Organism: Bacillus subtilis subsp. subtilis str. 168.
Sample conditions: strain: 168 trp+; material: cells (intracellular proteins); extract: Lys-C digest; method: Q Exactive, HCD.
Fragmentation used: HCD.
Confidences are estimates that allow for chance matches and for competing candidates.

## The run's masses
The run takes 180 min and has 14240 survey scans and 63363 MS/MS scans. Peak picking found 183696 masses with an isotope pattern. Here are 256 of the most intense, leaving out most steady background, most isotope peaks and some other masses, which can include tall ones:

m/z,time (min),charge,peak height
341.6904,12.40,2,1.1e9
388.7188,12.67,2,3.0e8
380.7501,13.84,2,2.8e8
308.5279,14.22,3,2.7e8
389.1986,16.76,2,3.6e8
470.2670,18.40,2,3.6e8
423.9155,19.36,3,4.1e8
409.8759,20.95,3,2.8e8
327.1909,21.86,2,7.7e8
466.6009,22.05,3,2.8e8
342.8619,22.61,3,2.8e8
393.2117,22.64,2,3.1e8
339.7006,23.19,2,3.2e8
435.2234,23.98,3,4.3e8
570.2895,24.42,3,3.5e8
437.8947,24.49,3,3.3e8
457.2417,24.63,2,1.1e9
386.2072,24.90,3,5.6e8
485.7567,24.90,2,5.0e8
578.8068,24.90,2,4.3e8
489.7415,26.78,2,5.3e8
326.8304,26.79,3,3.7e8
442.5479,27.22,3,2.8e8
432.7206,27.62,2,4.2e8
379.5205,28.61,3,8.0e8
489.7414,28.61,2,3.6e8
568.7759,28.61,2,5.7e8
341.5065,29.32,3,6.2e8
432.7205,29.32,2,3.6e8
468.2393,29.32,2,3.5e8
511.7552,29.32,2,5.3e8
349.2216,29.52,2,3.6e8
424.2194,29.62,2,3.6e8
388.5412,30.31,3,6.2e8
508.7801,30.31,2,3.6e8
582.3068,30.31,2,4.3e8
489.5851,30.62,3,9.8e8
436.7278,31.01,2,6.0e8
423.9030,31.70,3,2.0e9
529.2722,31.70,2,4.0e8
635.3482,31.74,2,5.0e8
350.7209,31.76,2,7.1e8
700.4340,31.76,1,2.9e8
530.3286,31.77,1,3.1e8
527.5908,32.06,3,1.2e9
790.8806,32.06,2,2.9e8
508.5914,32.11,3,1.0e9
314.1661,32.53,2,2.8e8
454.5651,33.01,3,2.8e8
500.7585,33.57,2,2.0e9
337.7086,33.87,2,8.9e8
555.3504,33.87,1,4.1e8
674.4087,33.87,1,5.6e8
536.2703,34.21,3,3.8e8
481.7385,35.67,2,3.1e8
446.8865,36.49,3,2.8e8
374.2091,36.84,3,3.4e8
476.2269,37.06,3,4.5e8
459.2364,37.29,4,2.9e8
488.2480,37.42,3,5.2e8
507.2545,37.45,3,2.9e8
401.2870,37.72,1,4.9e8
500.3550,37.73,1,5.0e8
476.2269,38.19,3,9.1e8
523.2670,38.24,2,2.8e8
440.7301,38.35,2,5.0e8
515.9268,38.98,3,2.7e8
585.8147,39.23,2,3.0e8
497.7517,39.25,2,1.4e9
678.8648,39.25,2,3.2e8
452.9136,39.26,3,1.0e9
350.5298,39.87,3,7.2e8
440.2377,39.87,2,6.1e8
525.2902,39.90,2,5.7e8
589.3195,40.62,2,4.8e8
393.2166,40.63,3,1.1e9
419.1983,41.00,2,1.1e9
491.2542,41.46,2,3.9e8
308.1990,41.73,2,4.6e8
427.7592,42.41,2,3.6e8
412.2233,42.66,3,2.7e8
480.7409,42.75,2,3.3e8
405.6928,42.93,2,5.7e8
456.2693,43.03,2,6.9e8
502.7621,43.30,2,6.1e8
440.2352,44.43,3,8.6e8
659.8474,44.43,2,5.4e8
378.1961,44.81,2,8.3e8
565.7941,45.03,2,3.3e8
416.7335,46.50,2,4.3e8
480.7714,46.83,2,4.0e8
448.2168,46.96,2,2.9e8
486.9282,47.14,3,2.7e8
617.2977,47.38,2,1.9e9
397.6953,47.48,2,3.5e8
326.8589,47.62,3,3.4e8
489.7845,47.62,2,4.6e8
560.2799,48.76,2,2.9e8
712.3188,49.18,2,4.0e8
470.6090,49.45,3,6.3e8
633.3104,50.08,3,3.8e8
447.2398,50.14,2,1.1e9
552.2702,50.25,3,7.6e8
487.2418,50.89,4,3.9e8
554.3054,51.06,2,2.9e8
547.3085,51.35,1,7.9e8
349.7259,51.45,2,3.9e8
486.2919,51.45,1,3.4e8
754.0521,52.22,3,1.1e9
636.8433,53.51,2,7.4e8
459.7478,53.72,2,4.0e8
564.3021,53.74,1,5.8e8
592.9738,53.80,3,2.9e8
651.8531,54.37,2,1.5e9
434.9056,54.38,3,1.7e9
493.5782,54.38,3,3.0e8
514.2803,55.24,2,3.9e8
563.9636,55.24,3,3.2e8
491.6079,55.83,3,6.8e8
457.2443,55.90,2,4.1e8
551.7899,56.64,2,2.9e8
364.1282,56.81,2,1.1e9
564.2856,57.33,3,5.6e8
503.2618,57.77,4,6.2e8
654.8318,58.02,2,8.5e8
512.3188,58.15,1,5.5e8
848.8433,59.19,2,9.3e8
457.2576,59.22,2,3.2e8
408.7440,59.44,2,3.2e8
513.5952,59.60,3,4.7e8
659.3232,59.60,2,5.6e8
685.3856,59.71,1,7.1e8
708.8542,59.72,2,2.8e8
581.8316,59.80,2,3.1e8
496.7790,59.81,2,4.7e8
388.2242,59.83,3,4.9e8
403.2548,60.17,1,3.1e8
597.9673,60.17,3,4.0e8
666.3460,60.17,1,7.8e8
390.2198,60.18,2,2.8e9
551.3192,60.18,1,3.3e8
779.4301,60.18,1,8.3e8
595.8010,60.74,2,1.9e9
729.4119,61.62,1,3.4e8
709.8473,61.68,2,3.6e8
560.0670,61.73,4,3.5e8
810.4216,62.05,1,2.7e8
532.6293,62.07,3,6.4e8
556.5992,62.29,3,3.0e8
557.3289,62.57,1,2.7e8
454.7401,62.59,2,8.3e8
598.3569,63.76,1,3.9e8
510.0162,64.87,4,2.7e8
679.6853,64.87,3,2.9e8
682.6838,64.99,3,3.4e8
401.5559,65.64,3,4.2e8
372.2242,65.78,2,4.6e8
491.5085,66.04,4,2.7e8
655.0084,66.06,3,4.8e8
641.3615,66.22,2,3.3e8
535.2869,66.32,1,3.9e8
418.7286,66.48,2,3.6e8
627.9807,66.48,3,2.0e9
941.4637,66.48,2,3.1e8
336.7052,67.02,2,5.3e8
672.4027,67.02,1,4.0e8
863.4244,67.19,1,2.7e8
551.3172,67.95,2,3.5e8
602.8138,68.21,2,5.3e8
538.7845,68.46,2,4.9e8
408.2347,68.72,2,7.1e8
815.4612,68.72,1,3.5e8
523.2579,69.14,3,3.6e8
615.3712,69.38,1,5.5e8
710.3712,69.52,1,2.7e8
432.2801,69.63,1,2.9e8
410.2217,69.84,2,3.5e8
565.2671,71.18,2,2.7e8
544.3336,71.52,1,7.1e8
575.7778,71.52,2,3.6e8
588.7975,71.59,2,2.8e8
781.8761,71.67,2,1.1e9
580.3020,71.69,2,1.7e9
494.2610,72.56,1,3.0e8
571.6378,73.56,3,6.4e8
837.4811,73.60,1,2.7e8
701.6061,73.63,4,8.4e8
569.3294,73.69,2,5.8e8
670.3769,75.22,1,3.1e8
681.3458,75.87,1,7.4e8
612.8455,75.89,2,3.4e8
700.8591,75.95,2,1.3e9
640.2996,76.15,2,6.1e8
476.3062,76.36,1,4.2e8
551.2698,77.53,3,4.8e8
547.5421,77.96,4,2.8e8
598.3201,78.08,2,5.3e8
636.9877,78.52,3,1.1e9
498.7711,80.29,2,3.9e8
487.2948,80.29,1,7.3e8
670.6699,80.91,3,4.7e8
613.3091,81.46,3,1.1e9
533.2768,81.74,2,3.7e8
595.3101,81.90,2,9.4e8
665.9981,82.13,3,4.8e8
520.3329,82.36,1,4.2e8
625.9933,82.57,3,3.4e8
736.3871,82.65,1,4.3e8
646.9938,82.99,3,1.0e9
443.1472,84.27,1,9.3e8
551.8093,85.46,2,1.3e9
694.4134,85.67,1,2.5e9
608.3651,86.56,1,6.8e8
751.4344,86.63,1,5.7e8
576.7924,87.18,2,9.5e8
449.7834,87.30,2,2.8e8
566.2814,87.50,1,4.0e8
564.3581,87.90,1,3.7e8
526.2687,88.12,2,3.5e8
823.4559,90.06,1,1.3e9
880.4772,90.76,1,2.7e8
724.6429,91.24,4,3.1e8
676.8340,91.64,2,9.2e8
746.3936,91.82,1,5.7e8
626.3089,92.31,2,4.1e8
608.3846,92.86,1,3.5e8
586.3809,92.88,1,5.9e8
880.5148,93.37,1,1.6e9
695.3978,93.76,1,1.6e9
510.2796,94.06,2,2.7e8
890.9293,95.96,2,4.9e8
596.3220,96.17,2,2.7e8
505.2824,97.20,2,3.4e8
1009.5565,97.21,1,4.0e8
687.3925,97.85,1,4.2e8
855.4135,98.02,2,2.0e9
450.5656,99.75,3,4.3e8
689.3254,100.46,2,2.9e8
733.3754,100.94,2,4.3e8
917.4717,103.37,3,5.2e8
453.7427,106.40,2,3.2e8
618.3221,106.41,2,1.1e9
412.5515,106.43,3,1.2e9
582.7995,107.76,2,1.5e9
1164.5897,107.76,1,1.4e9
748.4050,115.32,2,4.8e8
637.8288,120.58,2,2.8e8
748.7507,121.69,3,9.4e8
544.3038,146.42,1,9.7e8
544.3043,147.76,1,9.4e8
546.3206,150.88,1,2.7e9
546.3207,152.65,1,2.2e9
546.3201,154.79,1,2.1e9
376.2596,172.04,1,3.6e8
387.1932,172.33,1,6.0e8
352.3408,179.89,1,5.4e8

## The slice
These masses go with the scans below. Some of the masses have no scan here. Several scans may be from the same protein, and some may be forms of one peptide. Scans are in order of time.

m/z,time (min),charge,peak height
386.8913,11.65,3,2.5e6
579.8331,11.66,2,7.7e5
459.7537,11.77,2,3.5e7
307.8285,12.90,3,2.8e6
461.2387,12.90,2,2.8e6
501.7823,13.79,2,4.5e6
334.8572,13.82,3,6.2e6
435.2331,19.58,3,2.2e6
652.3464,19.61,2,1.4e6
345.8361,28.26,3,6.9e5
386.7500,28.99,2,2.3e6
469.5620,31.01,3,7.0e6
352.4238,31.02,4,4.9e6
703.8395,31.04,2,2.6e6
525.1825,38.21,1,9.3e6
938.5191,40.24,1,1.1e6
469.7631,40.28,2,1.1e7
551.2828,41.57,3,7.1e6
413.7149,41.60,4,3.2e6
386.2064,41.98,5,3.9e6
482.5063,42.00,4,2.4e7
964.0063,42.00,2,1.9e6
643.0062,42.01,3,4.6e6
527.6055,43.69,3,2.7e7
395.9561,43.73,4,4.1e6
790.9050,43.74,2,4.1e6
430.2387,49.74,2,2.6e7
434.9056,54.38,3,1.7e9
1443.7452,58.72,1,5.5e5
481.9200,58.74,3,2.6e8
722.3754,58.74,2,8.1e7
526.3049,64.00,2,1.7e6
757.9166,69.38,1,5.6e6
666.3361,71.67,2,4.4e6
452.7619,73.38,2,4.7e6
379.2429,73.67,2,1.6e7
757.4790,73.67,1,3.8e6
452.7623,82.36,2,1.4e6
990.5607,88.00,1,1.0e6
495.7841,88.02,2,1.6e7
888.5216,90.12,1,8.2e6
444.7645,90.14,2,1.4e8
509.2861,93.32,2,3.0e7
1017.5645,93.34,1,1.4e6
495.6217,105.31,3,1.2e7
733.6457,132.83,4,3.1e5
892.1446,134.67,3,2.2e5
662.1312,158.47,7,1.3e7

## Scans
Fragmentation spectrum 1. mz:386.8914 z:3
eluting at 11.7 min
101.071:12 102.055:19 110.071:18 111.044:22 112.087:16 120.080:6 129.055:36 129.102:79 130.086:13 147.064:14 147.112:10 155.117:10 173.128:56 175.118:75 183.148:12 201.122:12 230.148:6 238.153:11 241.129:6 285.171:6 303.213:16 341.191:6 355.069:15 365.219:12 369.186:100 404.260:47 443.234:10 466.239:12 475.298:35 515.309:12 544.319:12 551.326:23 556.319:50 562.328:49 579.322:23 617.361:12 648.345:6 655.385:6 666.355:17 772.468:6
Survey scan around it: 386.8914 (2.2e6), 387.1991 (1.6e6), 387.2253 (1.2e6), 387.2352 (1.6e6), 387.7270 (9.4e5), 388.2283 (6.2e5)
Leading candidate: ETRPLSATKR
Estimated probability: 99%
Next best: none
Peak labels:
y1+ 175.12
y2+ 303.21
y3+ 404.26
y4+ 475.30
y4++ 238.15
y5+ 562.33
y7+ 772.47
y9++ 515.31
y5-H2O+ 544.32
b3-H2O+ 369.19
b4-H2O+ 466.24
b5-H2O+ 579.32
b6-H2O+ 666.36
a1+ 102.06
int. LS-CO 173.13
int. LS 201.12
int. TK 230.15
imm R-NH3 112.09

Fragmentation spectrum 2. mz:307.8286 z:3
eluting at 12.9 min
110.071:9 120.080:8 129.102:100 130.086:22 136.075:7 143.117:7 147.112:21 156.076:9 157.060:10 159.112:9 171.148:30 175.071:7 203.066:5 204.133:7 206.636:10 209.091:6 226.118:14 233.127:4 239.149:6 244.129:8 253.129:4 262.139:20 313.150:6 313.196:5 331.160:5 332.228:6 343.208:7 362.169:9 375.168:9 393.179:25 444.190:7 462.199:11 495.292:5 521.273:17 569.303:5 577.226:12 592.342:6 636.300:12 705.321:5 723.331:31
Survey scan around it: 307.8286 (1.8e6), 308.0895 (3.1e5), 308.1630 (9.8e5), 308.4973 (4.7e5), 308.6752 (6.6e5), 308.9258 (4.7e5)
Leading candidate: VVSDKMDK
Estimated probability: 99%
Next best: none
Peak labels:
y1+ 147.11
y2+ 262.14
y3+ 393.18
y4+ 521.27
y5+ 636.30
y6+ 723.33
y6++ 362.17
y1-H2O+ 129.10
y1-NH3+ 130.09
y2-H2O+ 244.13
y3-H2O+ 375.17
y6-H2O+ 705.32
a2+ 171.15
int. SD-CO 175.07
int. SD 203.07
int. SDK-H2O 313.15
int. SDK 331.16
int. SDKM 462.20

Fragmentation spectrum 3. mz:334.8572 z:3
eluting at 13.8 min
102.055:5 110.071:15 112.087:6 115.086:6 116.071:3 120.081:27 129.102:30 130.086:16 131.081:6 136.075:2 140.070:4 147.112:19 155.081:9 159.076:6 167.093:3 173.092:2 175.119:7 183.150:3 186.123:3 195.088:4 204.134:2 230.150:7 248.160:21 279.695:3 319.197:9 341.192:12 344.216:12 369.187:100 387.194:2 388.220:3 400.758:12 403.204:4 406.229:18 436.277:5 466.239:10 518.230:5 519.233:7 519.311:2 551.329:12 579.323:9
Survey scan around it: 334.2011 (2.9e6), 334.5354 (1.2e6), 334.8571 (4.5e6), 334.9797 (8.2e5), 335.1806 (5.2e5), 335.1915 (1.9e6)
Compared with scan 1, this peptide measures about 156.10 Da lighter. Shifted by that mass: that scan's y2+ to 147.11 (y1+ here), y3+ to 248.16 (y2+ here), y4+ to 319.20 (y3+ here), y5+ to 406.23 (y4+ here).
Leading candidate: ETRPLSATK
Estimated probability: 99%
Next best: none
Peak labels:
y1+ 147.11
y2+ 248.16
y3+ 319.20
y4+ 406.23
y5+ 519.31
b3+ 387.19
y1-H2O+ 129.10
y1-NH3+ 130.09
y2-H2O+ 230.15
y2-NH3++ 116.07
y4-H2O+ 388.22
b3-H2O+ 369.19
b4-H2O+ 466.24
b5-H2O+ 579.32
a1+ 102.06
int. SA-CO 131.08
int. AT-H2O 155.08
int. SA 159.08
int. AT 173.09
imm R-NH3 112.09

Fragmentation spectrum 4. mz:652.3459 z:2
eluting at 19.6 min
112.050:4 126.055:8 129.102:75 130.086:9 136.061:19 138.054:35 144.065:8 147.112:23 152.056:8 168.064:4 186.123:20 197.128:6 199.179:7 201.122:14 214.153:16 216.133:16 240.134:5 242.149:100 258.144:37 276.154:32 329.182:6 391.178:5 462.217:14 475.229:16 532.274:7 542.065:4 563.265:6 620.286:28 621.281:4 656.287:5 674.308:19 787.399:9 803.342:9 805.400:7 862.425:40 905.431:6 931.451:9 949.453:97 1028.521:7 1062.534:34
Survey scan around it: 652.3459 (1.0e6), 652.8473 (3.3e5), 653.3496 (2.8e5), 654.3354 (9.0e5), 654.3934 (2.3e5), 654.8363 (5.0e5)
Leading candidate: GAIISGGKGTADEK
Estimated probability: 99%
Next best: none
Peak labels:
y1+ 147.11
y2+ 276.15
y3+ 391.18
y4+ 462.22
y5+ 563.27
y6+ 620.29
y8+ 805.40
y9+ 862.43
y10+ 949.45
y10++ 475.23
y11+ 1062.53
b3+ 242.15
y1-H2O+ 129.10
y1-NH3+ 130.09
y2-H2O+ 258.14
y10-H2O+ 931.45
a3+ 214.15
int. GK 186.12
int. IS 201.12

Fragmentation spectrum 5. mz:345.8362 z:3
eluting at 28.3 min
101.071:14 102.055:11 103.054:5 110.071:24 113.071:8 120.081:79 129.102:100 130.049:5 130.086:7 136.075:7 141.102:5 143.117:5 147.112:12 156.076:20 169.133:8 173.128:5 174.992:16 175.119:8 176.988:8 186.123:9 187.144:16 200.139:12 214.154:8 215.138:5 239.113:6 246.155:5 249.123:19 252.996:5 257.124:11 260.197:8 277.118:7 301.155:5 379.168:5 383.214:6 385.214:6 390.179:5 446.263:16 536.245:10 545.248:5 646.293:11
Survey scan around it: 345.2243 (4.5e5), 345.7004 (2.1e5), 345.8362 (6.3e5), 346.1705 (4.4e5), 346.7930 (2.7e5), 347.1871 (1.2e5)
Leading candidate: LFETC[+57.0215]KTH
Estimated probability: 99%
Next best: none
Peak labels:
y1+ 156.08
y2+ 257.12
y3+ 385.21
y4+ 545.25
y5+ 646.29
y2-H2O+ 239.11
y6-H2O++ 379.17
int. TC[+57.0215]K 390.18
imm E 102.06
imm H 110.07
imm F 120.08

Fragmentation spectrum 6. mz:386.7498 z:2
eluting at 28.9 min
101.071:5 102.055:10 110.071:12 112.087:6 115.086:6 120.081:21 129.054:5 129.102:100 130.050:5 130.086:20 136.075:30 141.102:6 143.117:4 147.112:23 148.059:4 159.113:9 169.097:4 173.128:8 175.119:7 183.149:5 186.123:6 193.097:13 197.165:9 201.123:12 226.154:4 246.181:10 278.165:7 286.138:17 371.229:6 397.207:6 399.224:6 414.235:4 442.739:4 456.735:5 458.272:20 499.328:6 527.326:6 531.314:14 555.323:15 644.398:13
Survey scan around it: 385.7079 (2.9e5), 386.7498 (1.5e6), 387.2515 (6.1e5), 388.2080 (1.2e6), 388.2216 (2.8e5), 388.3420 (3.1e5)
Leading candidate: KIGDIVK
Estimated probability: 99%
Next best: none
Peak labels:
y1+ 147.11
y2+ 246.18
y5+ 531.31
y6+ 644.40
b4+ 414.24
y1-H2O+ 129.10
y1-NH3+ 130.09
b4-NH3+ 397.21
int. IGD 286.14
int. IGDI 399.22

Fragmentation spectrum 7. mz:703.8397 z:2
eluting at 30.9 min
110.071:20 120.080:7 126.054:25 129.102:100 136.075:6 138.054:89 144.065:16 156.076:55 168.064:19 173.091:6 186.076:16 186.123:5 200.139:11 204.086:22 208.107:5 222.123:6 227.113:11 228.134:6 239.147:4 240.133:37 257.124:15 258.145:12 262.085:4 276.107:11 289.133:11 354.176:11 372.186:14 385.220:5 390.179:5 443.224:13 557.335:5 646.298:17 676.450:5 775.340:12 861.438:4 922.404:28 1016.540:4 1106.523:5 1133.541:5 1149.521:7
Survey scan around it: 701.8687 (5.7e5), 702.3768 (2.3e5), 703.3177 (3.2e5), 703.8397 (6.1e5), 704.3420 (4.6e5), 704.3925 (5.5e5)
Relative to scan 5, this peptide measures about 371.18 Da heavier. The peaks in common include scan 5's y1+, y2+, y3+ and y5+.
Leading candidate: EKNLFETC[+57.0215]KTH
Estimated probability: 99%
Next best: none
Peak labels:
y1+ 156.08
y2+ 257.12
y3+ 385.22
y5+ 646.30
y6+ 775.34
y7+ 922.40
y9+ 1149.52
b2+ 258.15
b3+ 372.19
b2-H2O+ 240.13
b3-H2O+ 354.18
b9-NH3+ 1133.54
int. TC[+57.0215]K 390.18
imm H 110.07
imm F 120.08

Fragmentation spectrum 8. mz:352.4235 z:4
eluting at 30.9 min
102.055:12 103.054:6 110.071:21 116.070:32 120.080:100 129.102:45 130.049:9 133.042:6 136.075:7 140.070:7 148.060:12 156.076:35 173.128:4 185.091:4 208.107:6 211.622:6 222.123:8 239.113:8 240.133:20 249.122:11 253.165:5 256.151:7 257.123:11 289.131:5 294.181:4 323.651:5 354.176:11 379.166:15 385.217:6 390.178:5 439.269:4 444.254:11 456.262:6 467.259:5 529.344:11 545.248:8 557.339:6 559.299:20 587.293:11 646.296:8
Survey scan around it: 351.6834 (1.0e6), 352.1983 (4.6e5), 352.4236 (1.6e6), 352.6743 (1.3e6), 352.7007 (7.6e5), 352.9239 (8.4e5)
Same neutral mass as scan 7, at another charge and at about the same time. Recurring here: that scan's y1+, y2+, y3+ and y5+.
Leading candidate: EKNLFETC[+57.0215]KTH
Estimated probability: 99%
Next best: none
Peak labels:
y1+ 156.08
y2+ 257.12
y3+ 385.22
y4+ 545.25
y5+ 646.30
y5++ 323.65
y2-H2O+ 239.11
y6-H2O++ 379.17
b2-H2O+ 240.13
b3-H2O+ 354.18
b4-H2O+ 467.26
a1+ 102.06
int. C[+57.0215]K 289.13
int. TC[+57.0215]K 390.18
imm H 110.07
imm F 120.08
imm C(cam) 133.04

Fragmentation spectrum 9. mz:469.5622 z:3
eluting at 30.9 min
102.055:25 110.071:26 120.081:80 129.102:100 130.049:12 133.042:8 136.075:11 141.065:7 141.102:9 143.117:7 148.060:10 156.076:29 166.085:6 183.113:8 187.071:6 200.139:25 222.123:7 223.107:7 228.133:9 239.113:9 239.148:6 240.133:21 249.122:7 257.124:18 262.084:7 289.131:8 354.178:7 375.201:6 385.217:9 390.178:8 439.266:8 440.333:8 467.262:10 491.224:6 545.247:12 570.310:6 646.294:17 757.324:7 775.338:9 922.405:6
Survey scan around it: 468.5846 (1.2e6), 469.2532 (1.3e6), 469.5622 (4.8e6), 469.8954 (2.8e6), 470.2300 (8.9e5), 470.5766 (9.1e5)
Same neutral mass as scan 7, at another charge and at about the same time. The peaks in common include that scan's y1+, y2+, y3+, y5+, y6+ and y7+.
Leading candidate: EKNLFETC[+57.0215]KTH
Estimated probability: 99%
Next best: none
Peak labels:
y1+ 156.08
y2+ 257.12
y3+ 385.22
y4+ 545.25
y5+ 646.29
y6+ 775.34
y7+ 922.41
y2-H2O+ 239.11
y6-H2O+ 757.32
b2-H2O+ 240.13
b3-H2O+ 354.18
b4-H2O+ 467.26
a1+ 102.06
int. NL-CO 200.14
int. NL 228.13
int. TC[+57.0215] 262.08
int. C[+57.0215]K 289.13
int. NLF 375.20
int. TC[+57.0215]K 390.18
int. TC[+57.0215]KT 491.22
imm H 110.07
imm F 120.08
imm C(cam) 133.04

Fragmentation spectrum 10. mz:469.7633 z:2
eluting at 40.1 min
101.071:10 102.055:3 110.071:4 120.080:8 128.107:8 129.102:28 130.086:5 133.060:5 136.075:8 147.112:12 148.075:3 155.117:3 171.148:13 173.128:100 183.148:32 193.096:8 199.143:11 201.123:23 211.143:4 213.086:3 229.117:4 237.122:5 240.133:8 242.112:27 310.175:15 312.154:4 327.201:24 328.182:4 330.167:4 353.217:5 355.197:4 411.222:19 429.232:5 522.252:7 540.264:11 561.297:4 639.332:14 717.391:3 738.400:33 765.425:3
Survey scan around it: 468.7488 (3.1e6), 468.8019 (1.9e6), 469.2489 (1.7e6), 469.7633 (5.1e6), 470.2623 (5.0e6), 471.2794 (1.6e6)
Leading candidate: TVVVETYK
Estimated probability: 99%
Next best: none
Peak labels:
y1+ 147.11
y2+ 310.18
y3+ 411.22
y4+ 540.26
y5+ 639.33
y6+ 738.40
b2+ 201.12
y1-H2O+ 129.10
y1-NH3+ 130.09
y4-H2O+ 522.25
a2+ 173.13
int. VV-CO 171.15
int. VV 199.14
int. VE 229.12
int. VET-H2O 312.15
int. VET 330.17
int. VVET 429.23
imm E 102.06
imm Y 136.08

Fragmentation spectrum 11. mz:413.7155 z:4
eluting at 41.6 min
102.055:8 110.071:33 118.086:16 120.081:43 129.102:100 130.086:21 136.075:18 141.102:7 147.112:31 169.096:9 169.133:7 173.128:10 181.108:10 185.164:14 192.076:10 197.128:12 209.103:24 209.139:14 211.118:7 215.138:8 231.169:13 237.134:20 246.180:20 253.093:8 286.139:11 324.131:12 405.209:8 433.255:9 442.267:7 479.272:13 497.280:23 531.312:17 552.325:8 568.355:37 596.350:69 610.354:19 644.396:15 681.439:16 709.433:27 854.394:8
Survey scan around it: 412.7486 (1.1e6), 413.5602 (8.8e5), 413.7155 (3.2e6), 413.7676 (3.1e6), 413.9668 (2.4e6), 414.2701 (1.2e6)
Compared with scan 6, the neutral mass is about 879.35 Da heavier. Recurring here: scan 6's y1+, y2+, y5+ and y6+.
Leading candidate: AHDENNQAKIGDIVK
Estimated probability: 90%
Next best: none
Peak labels:
y1+ 147.11
y2+ 246.18
y5+ 531.31
y6+ 644.40
b2+ 209.10
b3+ 324.13
y1-H2O+ 129.10
y1-NH3+ 130.09
a2+ 181.11
int. IGD 286.14
imm E 102.06
imm H 110.07

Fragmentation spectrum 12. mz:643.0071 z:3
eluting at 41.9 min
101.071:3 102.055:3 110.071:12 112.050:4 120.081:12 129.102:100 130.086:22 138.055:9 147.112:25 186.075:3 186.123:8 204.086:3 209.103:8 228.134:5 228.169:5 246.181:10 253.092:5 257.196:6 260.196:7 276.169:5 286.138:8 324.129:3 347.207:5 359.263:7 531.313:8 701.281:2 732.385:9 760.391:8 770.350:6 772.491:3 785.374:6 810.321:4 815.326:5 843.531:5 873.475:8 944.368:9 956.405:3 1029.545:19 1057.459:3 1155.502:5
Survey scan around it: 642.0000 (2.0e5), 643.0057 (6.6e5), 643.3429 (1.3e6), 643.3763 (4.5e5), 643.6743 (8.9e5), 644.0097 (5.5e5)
Against scan 11, the neutral mass is about 275.17 Da heavier. Shared peaks include that scan's y1+, y2+ and y5+.
Leading candidate: FKAHDENNQAKIGDIVK
Estimated probability: 99%
Next best: none
Peak labels:
y1+ 147.11
y2+ 246.18
y3+ 359.26
y5+ 531.31
y7+ 772.49
y8+ 843.53
b2+ 276.17
b3+ 347.21
b10+ 1155.50
y1-H2O+ 129.10
y1-NH3+ 130.09
y2-H2O+ 228.17
int. IGD 286.14
int. AHD 324.13
imm Q 101.07
imm E 102.06
imm H 110.07
imm F 120.08

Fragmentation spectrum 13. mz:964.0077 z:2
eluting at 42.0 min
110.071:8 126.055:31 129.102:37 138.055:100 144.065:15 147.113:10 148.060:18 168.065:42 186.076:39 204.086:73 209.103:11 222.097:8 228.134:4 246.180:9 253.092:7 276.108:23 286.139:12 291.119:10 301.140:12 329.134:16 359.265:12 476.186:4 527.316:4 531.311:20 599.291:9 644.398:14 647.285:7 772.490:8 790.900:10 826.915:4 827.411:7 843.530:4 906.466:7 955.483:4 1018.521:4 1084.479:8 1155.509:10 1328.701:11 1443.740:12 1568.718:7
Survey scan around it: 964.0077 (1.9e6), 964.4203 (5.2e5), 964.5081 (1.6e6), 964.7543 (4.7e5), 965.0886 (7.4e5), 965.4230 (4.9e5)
Same neutral mass as scan 12, in a different charge state and at about the same time. Recurring here: scan 12's b10+, y1+, y2+, y3+, y5+, y7+ and y8+.
Leading candidate: FKAHDENNQAKIGDIVK
Estimated probability: 99%
Next best: none
Peak labels:
y1+ 147.11
y2+ 246.18
y3+ 359.27
y5+ 531.31
y6+ 644.40
y7+ 772.49
y8+ 843.53
y12+ 1328.70
y13+ 1443.74
y14++ 790.90
b5+ 599.29
b9+ 1084.48
b10+ 1155.51
b14+ 1568.72
y1-H2O+ 129.10
p-NH3++ 955.48
int. IGD 286.14
imm H 110.07

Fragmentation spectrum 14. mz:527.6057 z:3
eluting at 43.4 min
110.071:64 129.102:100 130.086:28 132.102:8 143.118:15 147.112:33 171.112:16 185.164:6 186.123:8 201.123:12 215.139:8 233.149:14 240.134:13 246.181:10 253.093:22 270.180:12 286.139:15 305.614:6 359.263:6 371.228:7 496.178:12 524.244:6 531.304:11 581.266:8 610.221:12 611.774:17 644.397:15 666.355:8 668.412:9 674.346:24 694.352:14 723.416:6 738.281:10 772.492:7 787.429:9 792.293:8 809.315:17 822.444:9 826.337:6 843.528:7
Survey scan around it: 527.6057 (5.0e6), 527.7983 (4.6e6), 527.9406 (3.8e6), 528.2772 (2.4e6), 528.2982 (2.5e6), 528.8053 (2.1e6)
Compared with scan 11, the neutral mass is about 71.04 Da lighter. The peaks in common include scan 11's y1+, y2+ and y6+. Shifted by that mass: that scan's b3+ to 253.09 (b2+ here).
Leading candidate: HDENNQAKIGDIVK
Estimated probability: 99%
Next best: none
Peak labels:
y1+ 147.11
y2+ 246.18
y3+ 359.26
y6+ 644.40
y7+ 772.49
y8+ 843.53
b2+ 253.09
b4+ 496.18
b5+ 610.22
b5++ 305.61
b6+ 738.28
b7+ 809.32
b11++ 611.77
y1-H2O+ 129.10
y1-NH3+ 130.09
b7-NH3+ 792.29
int. IG-CO 143.12
int. IG 171.11
int. IGD 286.14
imm H 110.07

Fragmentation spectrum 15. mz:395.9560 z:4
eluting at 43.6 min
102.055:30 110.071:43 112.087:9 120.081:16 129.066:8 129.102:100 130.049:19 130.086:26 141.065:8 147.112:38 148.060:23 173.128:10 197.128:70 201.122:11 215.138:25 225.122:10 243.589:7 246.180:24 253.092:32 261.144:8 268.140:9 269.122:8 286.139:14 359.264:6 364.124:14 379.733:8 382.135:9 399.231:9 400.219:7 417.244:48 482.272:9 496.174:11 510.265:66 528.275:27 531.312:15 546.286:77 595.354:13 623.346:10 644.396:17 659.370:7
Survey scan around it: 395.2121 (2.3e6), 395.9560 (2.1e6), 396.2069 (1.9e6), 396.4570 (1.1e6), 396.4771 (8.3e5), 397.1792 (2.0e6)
The same neutral mass as scan 14, at another charge and at about the same time. Shared peaks include that scan's b2+, b4+, y1+, y2+, y3+ and y6+.
Leading candidate: HDENNQAKIGDIVK
Estimated probability: 99%
Next best: none
Peak labels:
y1+ 147.11
y2+ 246.18
y3+ 359.26
y5+ 531.31
y6+ 644.40
b2+ 253.09
b3+ 382.14
b4+ 496.17
y1-H2O+ 129.10
y1-NH3+ 130.09
b3-H2O+ 364.12
int. IGD 286.14
imm E 102.06
imm H 110.07

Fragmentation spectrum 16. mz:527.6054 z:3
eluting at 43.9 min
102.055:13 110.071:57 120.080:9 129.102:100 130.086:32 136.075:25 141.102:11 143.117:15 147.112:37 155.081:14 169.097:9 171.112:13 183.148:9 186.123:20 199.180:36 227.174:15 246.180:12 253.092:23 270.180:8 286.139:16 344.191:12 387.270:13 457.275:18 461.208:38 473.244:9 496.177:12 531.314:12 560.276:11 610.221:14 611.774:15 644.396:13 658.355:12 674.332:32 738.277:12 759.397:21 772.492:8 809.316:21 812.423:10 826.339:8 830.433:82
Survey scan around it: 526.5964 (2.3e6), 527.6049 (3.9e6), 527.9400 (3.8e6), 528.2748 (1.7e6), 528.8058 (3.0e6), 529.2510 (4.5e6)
Same neutral mass as scan 15, in a different charge state and at about the same time. Recurring here: that scan's b2+, b4+, y1+, y2+, y5+ and y6+.
Leading candidate: HDENNQAKIGDIVK
Estimated probability: 99%
Next best: none
Peak labels:
y1+ 147.11
y2+ 246.18
y5+ 531.31
y6+ 644.40
y7+ 772.49
b2+ 253.09
b4+ 496.18
b5+ 610.22
b6+ 738.28
b7+ 809.32
b11++ 611.77
y1-H2O+ 129.10
y1-NH3+ 130.09
int. IGD 286.14
imm E 102.06
imm H 110.07

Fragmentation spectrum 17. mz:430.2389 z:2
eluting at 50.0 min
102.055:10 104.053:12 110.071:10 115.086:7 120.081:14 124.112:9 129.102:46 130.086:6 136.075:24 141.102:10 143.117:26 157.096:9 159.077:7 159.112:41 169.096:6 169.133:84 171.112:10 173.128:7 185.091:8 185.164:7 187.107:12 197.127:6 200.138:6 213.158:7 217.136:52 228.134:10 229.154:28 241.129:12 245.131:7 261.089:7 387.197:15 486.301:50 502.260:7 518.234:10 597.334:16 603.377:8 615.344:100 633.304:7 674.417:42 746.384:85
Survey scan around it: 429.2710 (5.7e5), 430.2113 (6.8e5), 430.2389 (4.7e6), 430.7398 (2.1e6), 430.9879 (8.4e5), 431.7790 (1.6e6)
Leading candidate: IMETRPL
Estimated probability: 95%
Next best: none
Peak labels:
y2+ 229.15
y4+ 486.30
y5+ 615.34
y6+ 746.38
b2+ 245.13
y5-H2O+ 597.33
a2+ 217.14
int. ME 261.09
int. ETR 387.20
int. METR 518.23
imm E 102.06
imm M 104.05

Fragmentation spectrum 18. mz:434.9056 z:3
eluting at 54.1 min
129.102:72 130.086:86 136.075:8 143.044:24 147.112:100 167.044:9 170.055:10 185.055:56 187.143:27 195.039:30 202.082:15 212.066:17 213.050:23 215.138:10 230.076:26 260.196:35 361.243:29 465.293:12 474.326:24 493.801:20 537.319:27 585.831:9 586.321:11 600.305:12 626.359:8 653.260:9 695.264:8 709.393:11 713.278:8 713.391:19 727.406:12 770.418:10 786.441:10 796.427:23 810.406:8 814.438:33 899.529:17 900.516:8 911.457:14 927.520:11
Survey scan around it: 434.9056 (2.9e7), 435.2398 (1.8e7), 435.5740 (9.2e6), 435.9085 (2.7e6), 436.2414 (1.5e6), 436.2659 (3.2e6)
Leading candidate: unidentified

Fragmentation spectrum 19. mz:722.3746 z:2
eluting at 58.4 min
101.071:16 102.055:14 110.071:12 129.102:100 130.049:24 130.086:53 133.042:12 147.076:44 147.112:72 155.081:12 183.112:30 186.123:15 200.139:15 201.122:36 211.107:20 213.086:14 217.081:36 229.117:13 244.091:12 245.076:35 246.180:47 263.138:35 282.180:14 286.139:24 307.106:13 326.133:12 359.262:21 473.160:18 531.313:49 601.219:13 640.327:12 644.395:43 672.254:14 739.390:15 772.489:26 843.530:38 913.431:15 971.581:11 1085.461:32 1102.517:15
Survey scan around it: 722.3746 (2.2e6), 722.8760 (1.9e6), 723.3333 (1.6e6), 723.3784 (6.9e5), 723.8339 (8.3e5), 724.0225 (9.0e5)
Compared with scan 16, the neutral mass is about 137.06 Da lighter. The peaks in common include scan 16's y1+, y2+, y5+, y6+ and y7+. Moved by the same mass: that scan's b5+ to 473.16 (b4+ here), b6+ to 601.22 (b5+ here), b7+ to 672.25 (b6+ here).
Leading candidate: DENNQAKIGDIVK
Estimated probability: 99%
Next best: none
Peak labels:
y1+ 147.11
y2+ 246.18
y3+ 359.26
y5+ 531.31
y6+ 644.40
y7+ 772.49
y8+ 843.53
y9+ 971.58
b2+ 245.08
b4+ 473.16
b5+ 601.22
b6+ 672.25
b8+ 913.43
y1-H2O+ 129.10
y1-NH3+ 130.09
a2+ 217.08
int. AK 200.14
int. DI-CO 201.12
int. DI 229.12
int. EN 244.09
int. IGD 286.14
imm Q 101.07
imm E 102.06

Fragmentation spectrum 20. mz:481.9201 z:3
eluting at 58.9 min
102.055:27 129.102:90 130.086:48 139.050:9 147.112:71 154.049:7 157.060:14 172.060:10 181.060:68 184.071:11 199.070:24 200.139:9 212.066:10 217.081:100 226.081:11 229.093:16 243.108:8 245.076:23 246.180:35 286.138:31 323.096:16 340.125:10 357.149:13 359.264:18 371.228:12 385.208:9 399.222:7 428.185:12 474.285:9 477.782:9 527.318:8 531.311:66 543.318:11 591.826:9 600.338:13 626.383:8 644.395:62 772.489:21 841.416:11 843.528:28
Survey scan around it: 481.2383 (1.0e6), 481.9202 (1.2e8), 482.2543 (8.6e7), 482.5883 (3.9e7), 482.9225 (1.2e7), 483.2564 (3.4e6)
The same neutral mass as scan 19, in a different charge state and at about the same time. Shared peaks include scan 19's b2+, y1+, y2+, y3+, y5+, y6+, y7+ and y8+.
Leading candidate: DENNQAKIGDIVK
Estimated probability: 99%
Next best: none
Peak labels:
y1+ 147.11
y2+ 246.18
y3+ 359.26
y4+ 474.29
y5+ 531.31
y6+ 644.40
y7+ 772.49
y8+ 843.53
y10++ 543.32
y11++ 600.34
b2+ 245.08
y1-H2O+ 129.10
y1-NH3+ 130.09
y6-H2O+ 626.38
y9-NH3++ 477.78
y11-NH3++ 591.83
a2+ 217.08
int. AK 200.14
int. NN 229.09
int. NQ 243.11
int. IGD 286.14
int. NNQ 357.15
int. GDIV 385.21
int. IGDI 399.22
int. NNQA 428.19
imm E 102.06

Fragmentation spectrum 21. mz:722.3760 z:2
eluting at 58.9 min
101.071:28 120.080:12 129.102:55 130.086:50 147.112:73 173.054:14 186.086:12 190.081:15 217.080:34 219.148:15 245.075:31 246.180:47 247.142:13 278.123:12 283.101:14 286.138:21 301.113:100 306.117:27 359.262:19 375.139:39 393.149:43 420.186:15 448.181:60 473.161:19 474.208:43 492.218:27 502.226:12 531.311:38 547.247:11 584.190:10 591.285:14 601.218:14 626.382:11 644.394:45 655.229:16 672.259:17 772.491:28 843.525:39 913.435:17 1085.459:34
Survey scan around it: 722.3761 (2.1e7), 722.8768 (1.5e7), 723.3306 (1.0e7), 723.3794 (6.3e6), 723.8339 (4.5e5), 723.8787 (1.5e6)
Same neutral mass as scan 20, in a different charge state and at about the same time. Shared peaks include scan 20's b2+, y1+, y2+, y3+, y5+, y6+, y7+ and y8+.
Leading candidate: DENNQAKIGDIVK
Estimated probability: 99%
Next best: none
Peak labels:
y1+ 147.11
y2+ 246.18
y3+ 359.26
y5+ 531.31
y6+ 644.39
y7+ 772.49
y8+ 843.53
b2+ 245.08
b4+ 473.16
b5+ 601.22
b6+ 672.26
b8+ 913.44
y1-H2O+ 129.10
y1-NH3+ 130.09
y6-H2O+ 626.38
b5-NH3+ 584.19
b6-NH3+ 655.23
a2+ 217.08
int. GD 173.05
int. IGD 286.14
imm Q 101.07

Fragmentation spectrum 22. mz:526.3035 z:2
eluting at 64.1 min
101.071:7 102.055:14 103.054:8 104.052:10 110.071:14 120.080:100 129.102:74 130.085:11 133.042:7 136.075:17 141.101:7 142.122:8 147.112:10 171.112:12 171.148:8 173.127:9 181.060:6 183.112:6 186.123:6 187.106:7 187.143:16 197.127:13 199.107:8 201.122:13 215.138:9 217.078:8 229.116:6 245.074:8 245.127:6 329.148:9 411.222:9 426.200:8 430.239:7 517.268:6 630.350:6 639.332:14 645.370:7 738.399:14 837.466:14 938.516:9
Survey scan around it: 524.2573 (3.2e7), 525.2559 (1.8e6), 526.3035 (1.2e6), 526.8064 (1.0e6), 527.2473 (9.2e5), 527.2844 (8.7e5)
Relative to scan 10, this peptide measures about 113.08 Da heavier. The peaks in common include scan 10's y1+, y3+, y5+ and y6+.
Leading candidate: ITVVVETYK
Estimated probability: 99%
Next best: none
Peak labels:
y1+ 147.11
y3+ 411.22
y5+ 639.33
y6+ 738.40
y7+ 837.47
y8+ 938.52
b2+ 215.14
y1-H2O+ 129.10
y1-NH3+ 130.09
b2-H2O+ 197.13
a2+ 187.14
imm E 102.06
imm Y 136.08

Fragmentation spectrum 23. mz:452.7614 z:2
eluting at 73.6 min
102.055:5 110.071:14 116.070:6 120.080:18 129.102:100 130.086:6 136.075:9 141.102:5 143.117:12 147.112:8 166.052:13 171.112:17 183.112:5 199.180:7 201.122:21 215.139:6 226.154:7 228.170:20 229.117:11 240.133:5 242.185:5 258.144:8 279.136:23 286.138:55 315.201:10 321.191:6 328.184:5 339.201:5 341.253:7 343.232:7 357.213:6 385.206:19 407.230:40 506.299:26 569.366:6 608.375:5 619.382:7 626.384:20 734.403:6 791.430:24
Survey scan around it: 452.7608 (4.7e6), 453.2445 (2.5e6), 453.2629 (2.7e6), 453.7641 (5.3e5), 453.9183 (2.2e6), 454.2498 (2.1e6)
Leading candidate: IGDIVKIM[+15.9949]
Estimated probability: 99%
Next best: none
Peak labels:
y1+ 166.05
y2+ 279.14
y3+ 407.23
y4+ 506.30
y5+ 619.38
y6+ 734.40
y7+ 791.43
b2+ 171.11
b3+ 286.14
b6+ 626.38
y1-CH4SO+ 102.06
y2-CH4SO+ 215.14
y3-CH4SO+ 343.23
b6-H2O+ 608.38
a2+ 143.12
a3+ 258.14
int. DI-CO 201.12
int. VK 228.17
int. DI 229.12
int. KI 242.19
int. DIV 328.18
int. IVK 341.25
int. GDIV 385.21

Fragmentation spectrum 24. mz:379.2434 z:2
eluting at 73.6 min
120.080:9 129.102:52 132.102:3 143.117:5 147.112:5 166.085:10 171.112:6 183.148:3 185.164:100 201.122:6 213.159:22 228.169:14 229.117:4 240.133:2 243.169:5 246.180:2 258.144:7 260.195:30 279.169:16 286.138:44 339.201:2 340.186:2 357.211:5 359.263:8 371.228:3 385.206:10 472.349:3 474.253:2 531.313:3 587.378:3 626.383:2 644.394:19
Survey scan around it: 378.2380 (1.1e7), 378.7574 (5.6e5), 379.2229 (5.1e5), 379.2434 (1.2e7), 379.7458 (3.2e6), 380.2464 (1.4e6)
Relative to scan 23, the neutral mass is about 147.04 Da lighter. Recurring here: that scan's b2+, b3+ and b6+. Moved by the same mass: that scan's y2+ to 132.10 (y1+ here), y3+ to 260.20 (y2+ here), y4+ to 359.26 (y3+ here), y5+ to 472.35 (y4+ here), y6+ to 587.38 (y5+ here).
Leading candidate: IGDIVKI
Estimated probability: 99%
Next best: none
Peak labels:
y1+ 132.10
y2+ 260.20
y3+ 359.26
y4+ 472.35
y5+ 587.38
y6+ 644.39
b2+ 171.11
b3+ 286.14
b6+ 626.38
y2-NH3+ 243.17
a2+ 143.12
a3+ 258.14
int. GDIV 385.21

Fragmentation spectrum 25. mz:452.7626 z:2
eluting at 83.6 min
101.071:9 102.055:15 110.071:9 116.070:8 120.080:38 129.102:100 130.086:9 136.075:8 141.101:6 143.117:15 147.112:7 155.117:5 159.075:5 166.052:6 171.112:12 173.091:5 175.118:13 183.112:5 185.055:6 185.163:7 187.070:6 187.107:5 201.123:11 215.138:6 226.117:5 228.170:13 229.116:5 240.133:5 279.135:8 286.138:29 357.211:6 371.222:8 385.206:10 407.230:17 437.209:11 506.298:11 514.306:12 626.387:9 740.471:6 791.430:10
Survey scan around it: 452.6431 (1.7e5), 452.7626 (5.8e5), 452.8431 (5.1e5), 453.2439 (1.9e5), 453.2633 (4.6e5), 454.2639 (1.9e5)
The same precursor as scan 23, but 10 min later. Shared peaks include that scan's b2+, b3+, b6+, y1+, y2+, y3+, y4+ and y7+.
Leading candidate: IGDIVKIM[+15.9949]
Estimated probability: 99%
Next best: none
Peak labels:
y1+ 166.05
y2+ 279.14
y3+ 407.23
y4+ 506.30
y7+ 791.43
b2+ 171.11
b3+ 286.14
b6+ 626.39
y1-CH4SO+ 102.06
y2-CH4SO+ 215.14
a2+ 143.12
int. GDIV 385.21

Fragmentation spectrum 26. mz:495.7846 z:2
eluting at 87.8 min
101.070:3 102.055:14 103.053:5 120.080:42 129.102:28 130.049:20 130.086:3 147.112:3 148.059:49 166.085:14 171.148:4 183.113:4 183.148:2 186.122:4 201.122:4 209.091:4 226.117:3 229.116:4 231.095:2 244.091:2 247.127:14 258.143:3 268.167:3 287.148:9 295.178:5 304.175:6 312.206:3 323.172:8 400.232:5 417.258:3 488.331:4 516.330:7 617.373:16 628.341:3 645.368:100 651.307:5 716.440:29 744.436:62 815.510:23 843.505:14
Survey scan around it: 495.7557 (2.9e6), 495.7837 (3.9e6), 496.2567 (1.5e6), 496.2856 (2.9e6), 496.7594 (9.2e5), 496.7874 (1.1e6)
Leading candidate: FRLVEVVE
Estimated probability: 99%
Next best: none
Peak labels:
y1+ 148.06
y2+ 247.13
b2+ 304.18
b3+ 417.26
b4+ 516.33
b5+ 645.37
b6+ 744.44
b7+ 843.51
y1-H2O+ 130.05
y2-H2O+ 229.12
b2-NH3+ 287.15
b3-NH3+ 400.23
b5-NH3+ 628.34
a4+ 488.33
a5+ 617.37
a6+ 716.44
a7+ 815.51
imm E 102.06
imm F 120.08

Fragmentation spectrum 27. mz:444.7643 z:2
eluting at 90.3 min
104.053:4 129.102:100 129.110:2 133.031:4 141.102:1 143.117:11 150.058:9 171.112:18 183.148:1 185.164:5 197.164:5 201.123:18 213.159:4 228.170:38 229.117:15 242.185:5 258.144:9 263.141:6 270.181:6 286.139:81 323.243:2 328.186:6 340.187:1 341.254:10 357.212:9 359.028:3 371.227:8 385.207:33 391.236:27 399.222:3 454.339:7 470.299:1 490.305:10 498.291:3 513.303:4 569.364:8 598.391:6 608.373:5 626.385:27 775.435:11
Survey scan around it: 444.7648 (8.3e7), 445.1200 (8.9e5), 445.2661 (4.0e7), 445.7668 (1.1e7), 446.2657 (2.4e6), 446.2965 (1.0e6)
Against scan 23, the neutral mass is about 15.99 Da lighter. Recurring here: that scan's b2+, b3+ and b6+. Shifted by that mass: scan 23's y1+ to 150.06, y2+ to 263.14, y3+ to 391.24, y4+ to 490.31, y7+ to 775.44.
Leading candidate: IGDIVKIM
Estimated probability: 99%
Next best: none
Peak labels:
y1+ 150.06
y2+ 263.14
y3+ 391.24
y4+ 490.31
y7+ 775.44
b2+ 171.11
b3+ 286.14
b4+ 399.22
b5+ 498.29
b6+ 626.39
b6-H2O+ 608.37
a2+ 143.12
a3+ 258.14
a4+ 371.23
a5+ 470.30
a6+ 598.39
int. IV-CO 185.16
int. DI-CO 201.12
int. IV 213.16
int. VK 228.17
int. DI 229.12
int. KI 242.19
int. DIV 328.19
int. IVK 341.25
int. GDIV 385.21
int. IVKI 454.34
imm M 104.05

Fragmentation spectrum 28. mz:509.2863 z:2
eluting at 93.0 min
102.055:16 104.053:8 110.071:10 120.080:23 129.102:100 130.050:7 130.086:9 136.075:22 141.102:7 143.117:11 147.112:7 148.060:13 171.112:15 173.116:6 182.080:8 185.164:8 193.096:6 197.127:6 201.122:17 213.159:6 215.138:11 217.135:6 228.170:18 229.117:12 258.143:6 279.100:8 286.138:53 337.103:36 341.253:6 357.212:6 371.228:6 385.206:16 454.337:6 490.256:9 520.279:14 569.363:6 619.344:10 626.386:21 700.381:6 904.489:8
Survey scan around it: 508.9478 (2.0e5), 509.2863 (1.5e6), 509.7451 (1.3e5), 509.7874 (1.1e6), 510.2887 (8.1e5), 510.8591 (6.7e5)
Compared with scan 27, this peptide measures about 129.04 Da heavier. The peaks in common include that scan's b2+, b3+ and b6+. Moved by the same mass: that scan's y1+ to 279.10 (y2+ here), y3+ to 520.28 (y4+ here), y4+ to 619.34 (y5+ here).
Leading candidate: IGDIVKIME
Estimated probability: 99%
Next best: none
Peak labels:
y1+ 148.06
y2+ 279.10
y4+ 520.28
y5+ 619.34
b2+ 171.11
b3+ 286.14
b6+ 626.39
y1-H2O+ 130.05
a2+ 143.12
a3+ 258.14
int. IVK 341.25
int. GDIV 385.21
int. IVKI 454.34
imm E 102.06
imm M 104.05

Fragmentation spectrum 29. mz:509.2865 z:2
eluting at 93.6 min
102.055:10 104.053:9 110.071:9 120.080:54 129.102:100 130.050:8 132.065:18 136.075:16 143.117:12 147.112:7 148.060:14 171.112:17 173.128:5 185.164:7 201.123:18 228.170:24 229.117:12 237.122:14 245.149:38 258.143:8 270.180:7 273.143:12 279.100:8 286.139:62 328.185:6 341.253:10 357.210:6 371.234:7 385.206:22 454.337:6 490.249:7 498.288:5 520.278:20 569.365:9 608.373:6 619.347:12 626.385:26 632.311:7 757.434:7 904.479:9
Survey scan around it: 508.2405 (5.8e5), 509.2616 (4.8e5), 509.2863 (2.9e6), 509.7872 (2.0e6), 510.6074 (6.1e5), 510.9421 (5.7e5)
Same precursor as scan 28. Recurring here: that scan's b2+, b3+, b6+, y1+, y2+, y4+ and y5+.
Leading candidate: IGDIVKIME
Estimated probability: 99%
Next best: none
Peak labels:
y1+ 148.06
y2+ 279.10
y4+ 520.28
y5+ 619.35
y8+ 904.48
b2+ 171.11
b3+ 286.14
b5+ 498.29
b6+ 626.39
y1-H2O+ 130.05
b6-H2O+ 608.37
a2+ 143.12
a3+ 258.14
int. DIV 328.19
int. IVK 341.25
int. GDIV 385.21
int. IVKI 454.34
imm E 102.06
imm M 104.05

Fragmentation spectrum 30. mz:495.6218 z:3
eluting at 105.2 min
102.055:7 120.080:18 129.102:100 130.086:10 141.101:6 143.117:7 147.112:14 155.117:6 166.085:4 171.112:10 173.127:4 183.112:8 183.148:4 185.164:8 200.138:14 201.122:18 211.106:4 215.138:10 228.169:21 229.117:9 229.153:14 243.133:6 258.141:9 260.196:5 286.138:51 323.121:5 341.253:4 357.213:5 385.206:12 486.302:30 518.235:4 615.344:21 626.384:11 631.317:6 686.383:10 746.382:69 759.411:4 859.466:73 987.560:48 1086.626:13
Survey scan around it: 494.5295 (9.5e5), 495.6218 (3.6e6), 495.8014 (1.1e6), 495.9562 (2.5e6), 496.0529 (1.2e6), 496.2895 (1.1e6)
Against scan 29, the neutral mass is about 467.29 Da heavier. Recurring here: that scan's b2+, b3+ and b6+. Shifted by that mass: scan 29's y1+ to 615.34 (y5+ here), y2+ to 746.38 (y6+ here), y4+ to 987.56 (y8+ here), y5+ to 1086.63 (y9+ here).
Leading candidate: IGDIVKIMETRPL
Estimated probability: 99%
Next best: none
Peak labels:
y2+ 229.15
y4+ 486.30
y5+ 615.34
y6+ 746.38
y7+ 859.47
y8+ 987.56
y9+ 1086.63
y12++ 686.38
b2+ 171.11
b3+ 286.14
b6+ 626.38
a2+ 143.12
a3+ 258.14
int. DI-CO 201.12
int. VK 228.17
int. DI 229.12
int. IVK 341.25
int. GDIV 385.21
int. METR 518.24
imm E 102.06

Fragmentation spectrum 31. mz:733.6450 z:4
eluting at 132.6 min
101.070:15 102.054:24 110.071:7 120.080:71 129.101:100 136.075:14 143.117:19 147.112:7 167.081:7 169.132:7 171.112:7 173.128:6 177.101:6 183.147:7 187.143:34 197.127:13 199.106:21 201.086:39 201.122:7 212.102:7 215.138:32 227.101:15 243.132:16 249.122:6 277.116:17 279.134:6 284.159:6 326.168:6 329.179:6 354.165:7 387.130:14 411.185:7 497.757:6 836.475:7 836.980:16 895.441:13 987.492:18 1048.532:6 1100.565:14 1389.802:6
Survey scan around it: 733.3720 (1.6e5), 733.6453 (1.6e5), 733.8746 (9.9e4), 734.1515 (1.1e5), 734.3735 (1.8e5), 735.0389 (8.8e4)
Leading candidate: TLNAC[+57.0215]GIEVAETPSVMGETLIKVLKEK with an M+1 precursor
Estimated probability: 55%
Next best: something unlisted [45%]
Peak labels:
y1+ 147.11
y15++ 836.48
b2+ 215.14
b3+ 329.18
y1-H2O+ 129.10
b2-H2O+ 197.13
a2+ 187.14
imm E 102.05
y15++ isotope 836.98

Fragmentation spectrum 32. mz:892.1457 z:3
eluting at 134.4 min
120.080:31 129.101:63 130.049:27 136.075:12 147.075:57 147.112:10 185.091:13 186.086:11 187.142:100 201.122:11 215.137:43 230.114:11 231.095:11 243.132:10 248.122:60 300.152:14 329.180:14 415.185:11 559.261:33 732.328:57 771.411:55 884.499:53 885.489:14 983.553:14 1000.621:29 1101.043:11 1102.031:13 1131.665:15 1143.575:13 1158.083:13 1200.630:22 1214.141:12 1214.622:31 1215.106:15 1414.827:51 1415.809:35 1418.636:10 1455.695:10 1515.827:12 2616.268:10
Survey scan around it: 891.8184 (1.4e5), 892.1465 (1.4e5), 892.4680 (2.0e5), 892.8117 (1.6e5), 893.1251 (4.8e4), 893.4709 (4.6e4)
Leading candidate: TLNAC[+57.0215]GIEVAETPSVMGETLIKVLK with an M+1 precursor
Estimated probability: 90%
Next best: none
Peak labels:
y1+ 147.11
y9+ 1000.62
y10+ 1131.67
y13+ 1414.83
b2+ 215.14
b3+ 329.18
b22++ 1158.08
y1-H2O+ 129.10
a2+ 187.14
int. GIE 300.15

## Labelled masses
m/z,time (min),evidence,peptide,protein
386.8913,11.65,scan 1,ETRPLSATKR,rpsQ
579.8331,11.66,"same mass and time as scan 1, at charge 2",ETRPLSATKR,rpsQ
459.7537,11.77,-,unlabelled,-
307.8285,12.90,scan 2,VVSDKMDK,rpsQ
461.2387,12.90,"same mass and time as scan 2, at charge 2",VVSDKMDK,rpsQ
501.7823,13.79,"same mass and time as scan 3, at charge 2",ETRPLSATK,rpsQ
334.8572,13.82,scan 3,ETRPLSATK,rpsQ
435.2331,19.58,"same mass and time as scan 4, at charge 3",GAIISGGKGTADEK,sucD
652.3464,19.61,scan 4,GAIISGGKGTADEK,sucD
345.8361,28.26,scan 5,LFETC[+57.0215]KTH,sucD
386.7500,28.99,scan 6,KIGDIVK,rpsQ
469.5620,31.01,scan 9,EKNLFETC[+57.0215]KTH,sucD
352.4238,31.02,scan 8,EKNLFETC[+57.0215]KTH,sucD
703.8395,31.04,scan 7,EKNLFETC[+57.0215]KTH,sucD
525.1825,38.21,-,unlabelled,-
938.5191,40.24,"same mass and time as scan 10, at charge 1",TVVVETYK,rpsQ
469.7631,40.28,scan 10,TVVVETYK,rpsQ
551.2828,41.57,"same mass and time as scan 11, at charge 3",AHDENNQAKIGDIVK,rpsQ
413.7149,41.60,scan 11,AHDENNQAKIGDIVK,rpsQ
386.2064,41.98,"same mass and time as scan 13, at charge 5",FKAHDENNQAKIGDIVK,rpsQ
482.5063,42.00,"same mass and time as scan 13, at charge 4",FKAHDENNQAKIGDIVK,rpsQ
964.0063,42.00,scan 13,FKAHDENNQAKIGDIVK,rpsQ
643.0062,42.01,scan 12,FKAHDENNQAKIGDIVK,rpsQ
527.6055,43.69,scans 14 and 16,HDENNQAKIGDIVK,rpsQ
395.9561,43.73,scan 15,HDENNQAKIGDIVK,rpsQ
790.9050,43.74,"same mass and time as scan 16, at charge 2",HDENNQAKIGDIVK,rpsQ
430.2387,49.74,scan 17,IMETRPL,rpsQ
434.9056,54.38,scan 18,unlabelled,-
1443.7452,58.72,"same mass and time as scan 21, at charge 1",DENNQAKIGDIVK,rpsQ
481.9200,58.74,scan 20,DENNQAKIGDIVK,rpsQ
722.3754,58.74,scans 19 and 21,DENNQAKIGDIVK,rpsQ
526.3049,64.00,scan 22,ITVVVETYK,rpsQ
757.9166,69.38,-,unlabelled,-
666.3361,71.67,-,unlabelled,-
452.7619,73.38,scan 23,IGDIVKIM[+15.9949],rpsQ
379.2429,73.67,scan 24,IGDIVKI,rpsQ
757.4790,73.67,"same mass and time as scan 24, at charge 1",IGDIVKI,rpsQ
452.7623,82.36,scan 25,IGDIVKIM[+15.9949],rpsQ
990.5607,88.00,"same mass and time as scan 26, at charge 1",FRLVEVVE,rpsQ
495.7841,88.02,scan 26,FRLVEVVE,rpsQ
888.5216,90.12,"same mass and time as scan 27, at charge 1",IGDIVKIM,rpsQ
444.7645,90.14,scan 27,IGDIVKIM,rpsQ
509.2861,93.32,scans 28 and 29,IGDIVKIME,rpsQ
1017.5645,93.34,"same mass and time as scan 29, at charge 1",IGDIVKIME,rpsQ
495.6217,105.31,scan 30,IGDIVKIMETRPL,rpsQ
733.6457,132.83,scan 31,TLNAC[+57.0215]GIEVAETPSVMGETLIKVLKEK with an M+1 precursor (uncertain),"sucD, if the peptide is right"
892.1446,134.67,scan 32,TLNAC[+57.0215]GIEVAETPSVMGETLIKVLK with an M+1 precursor,sucD
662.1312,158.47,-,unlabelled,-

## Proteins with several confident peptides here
- Scans 1, 2, 3, 6, 10, 11, 12, 13, 14, 15, 16, 17, 19, 20, 21, 22, 23, 24, 25, 26, 27, 28, 29 and 30: 16 peptides of Small ribosomal subunit protein uS17 (rpsQ, P12874). These scans cover residues 14-21, 23-31 and 46-82 of its 87 residues.
- Scans 4, 5, 7, 8, 9 and 32: 4 peptides of Succinate--CoA ligase [ADP-forming] subunit alpha (sucD, P80865). These scans cover residues 249-262 and 265-300 of its 300 residues. Scan 31 may belong here too.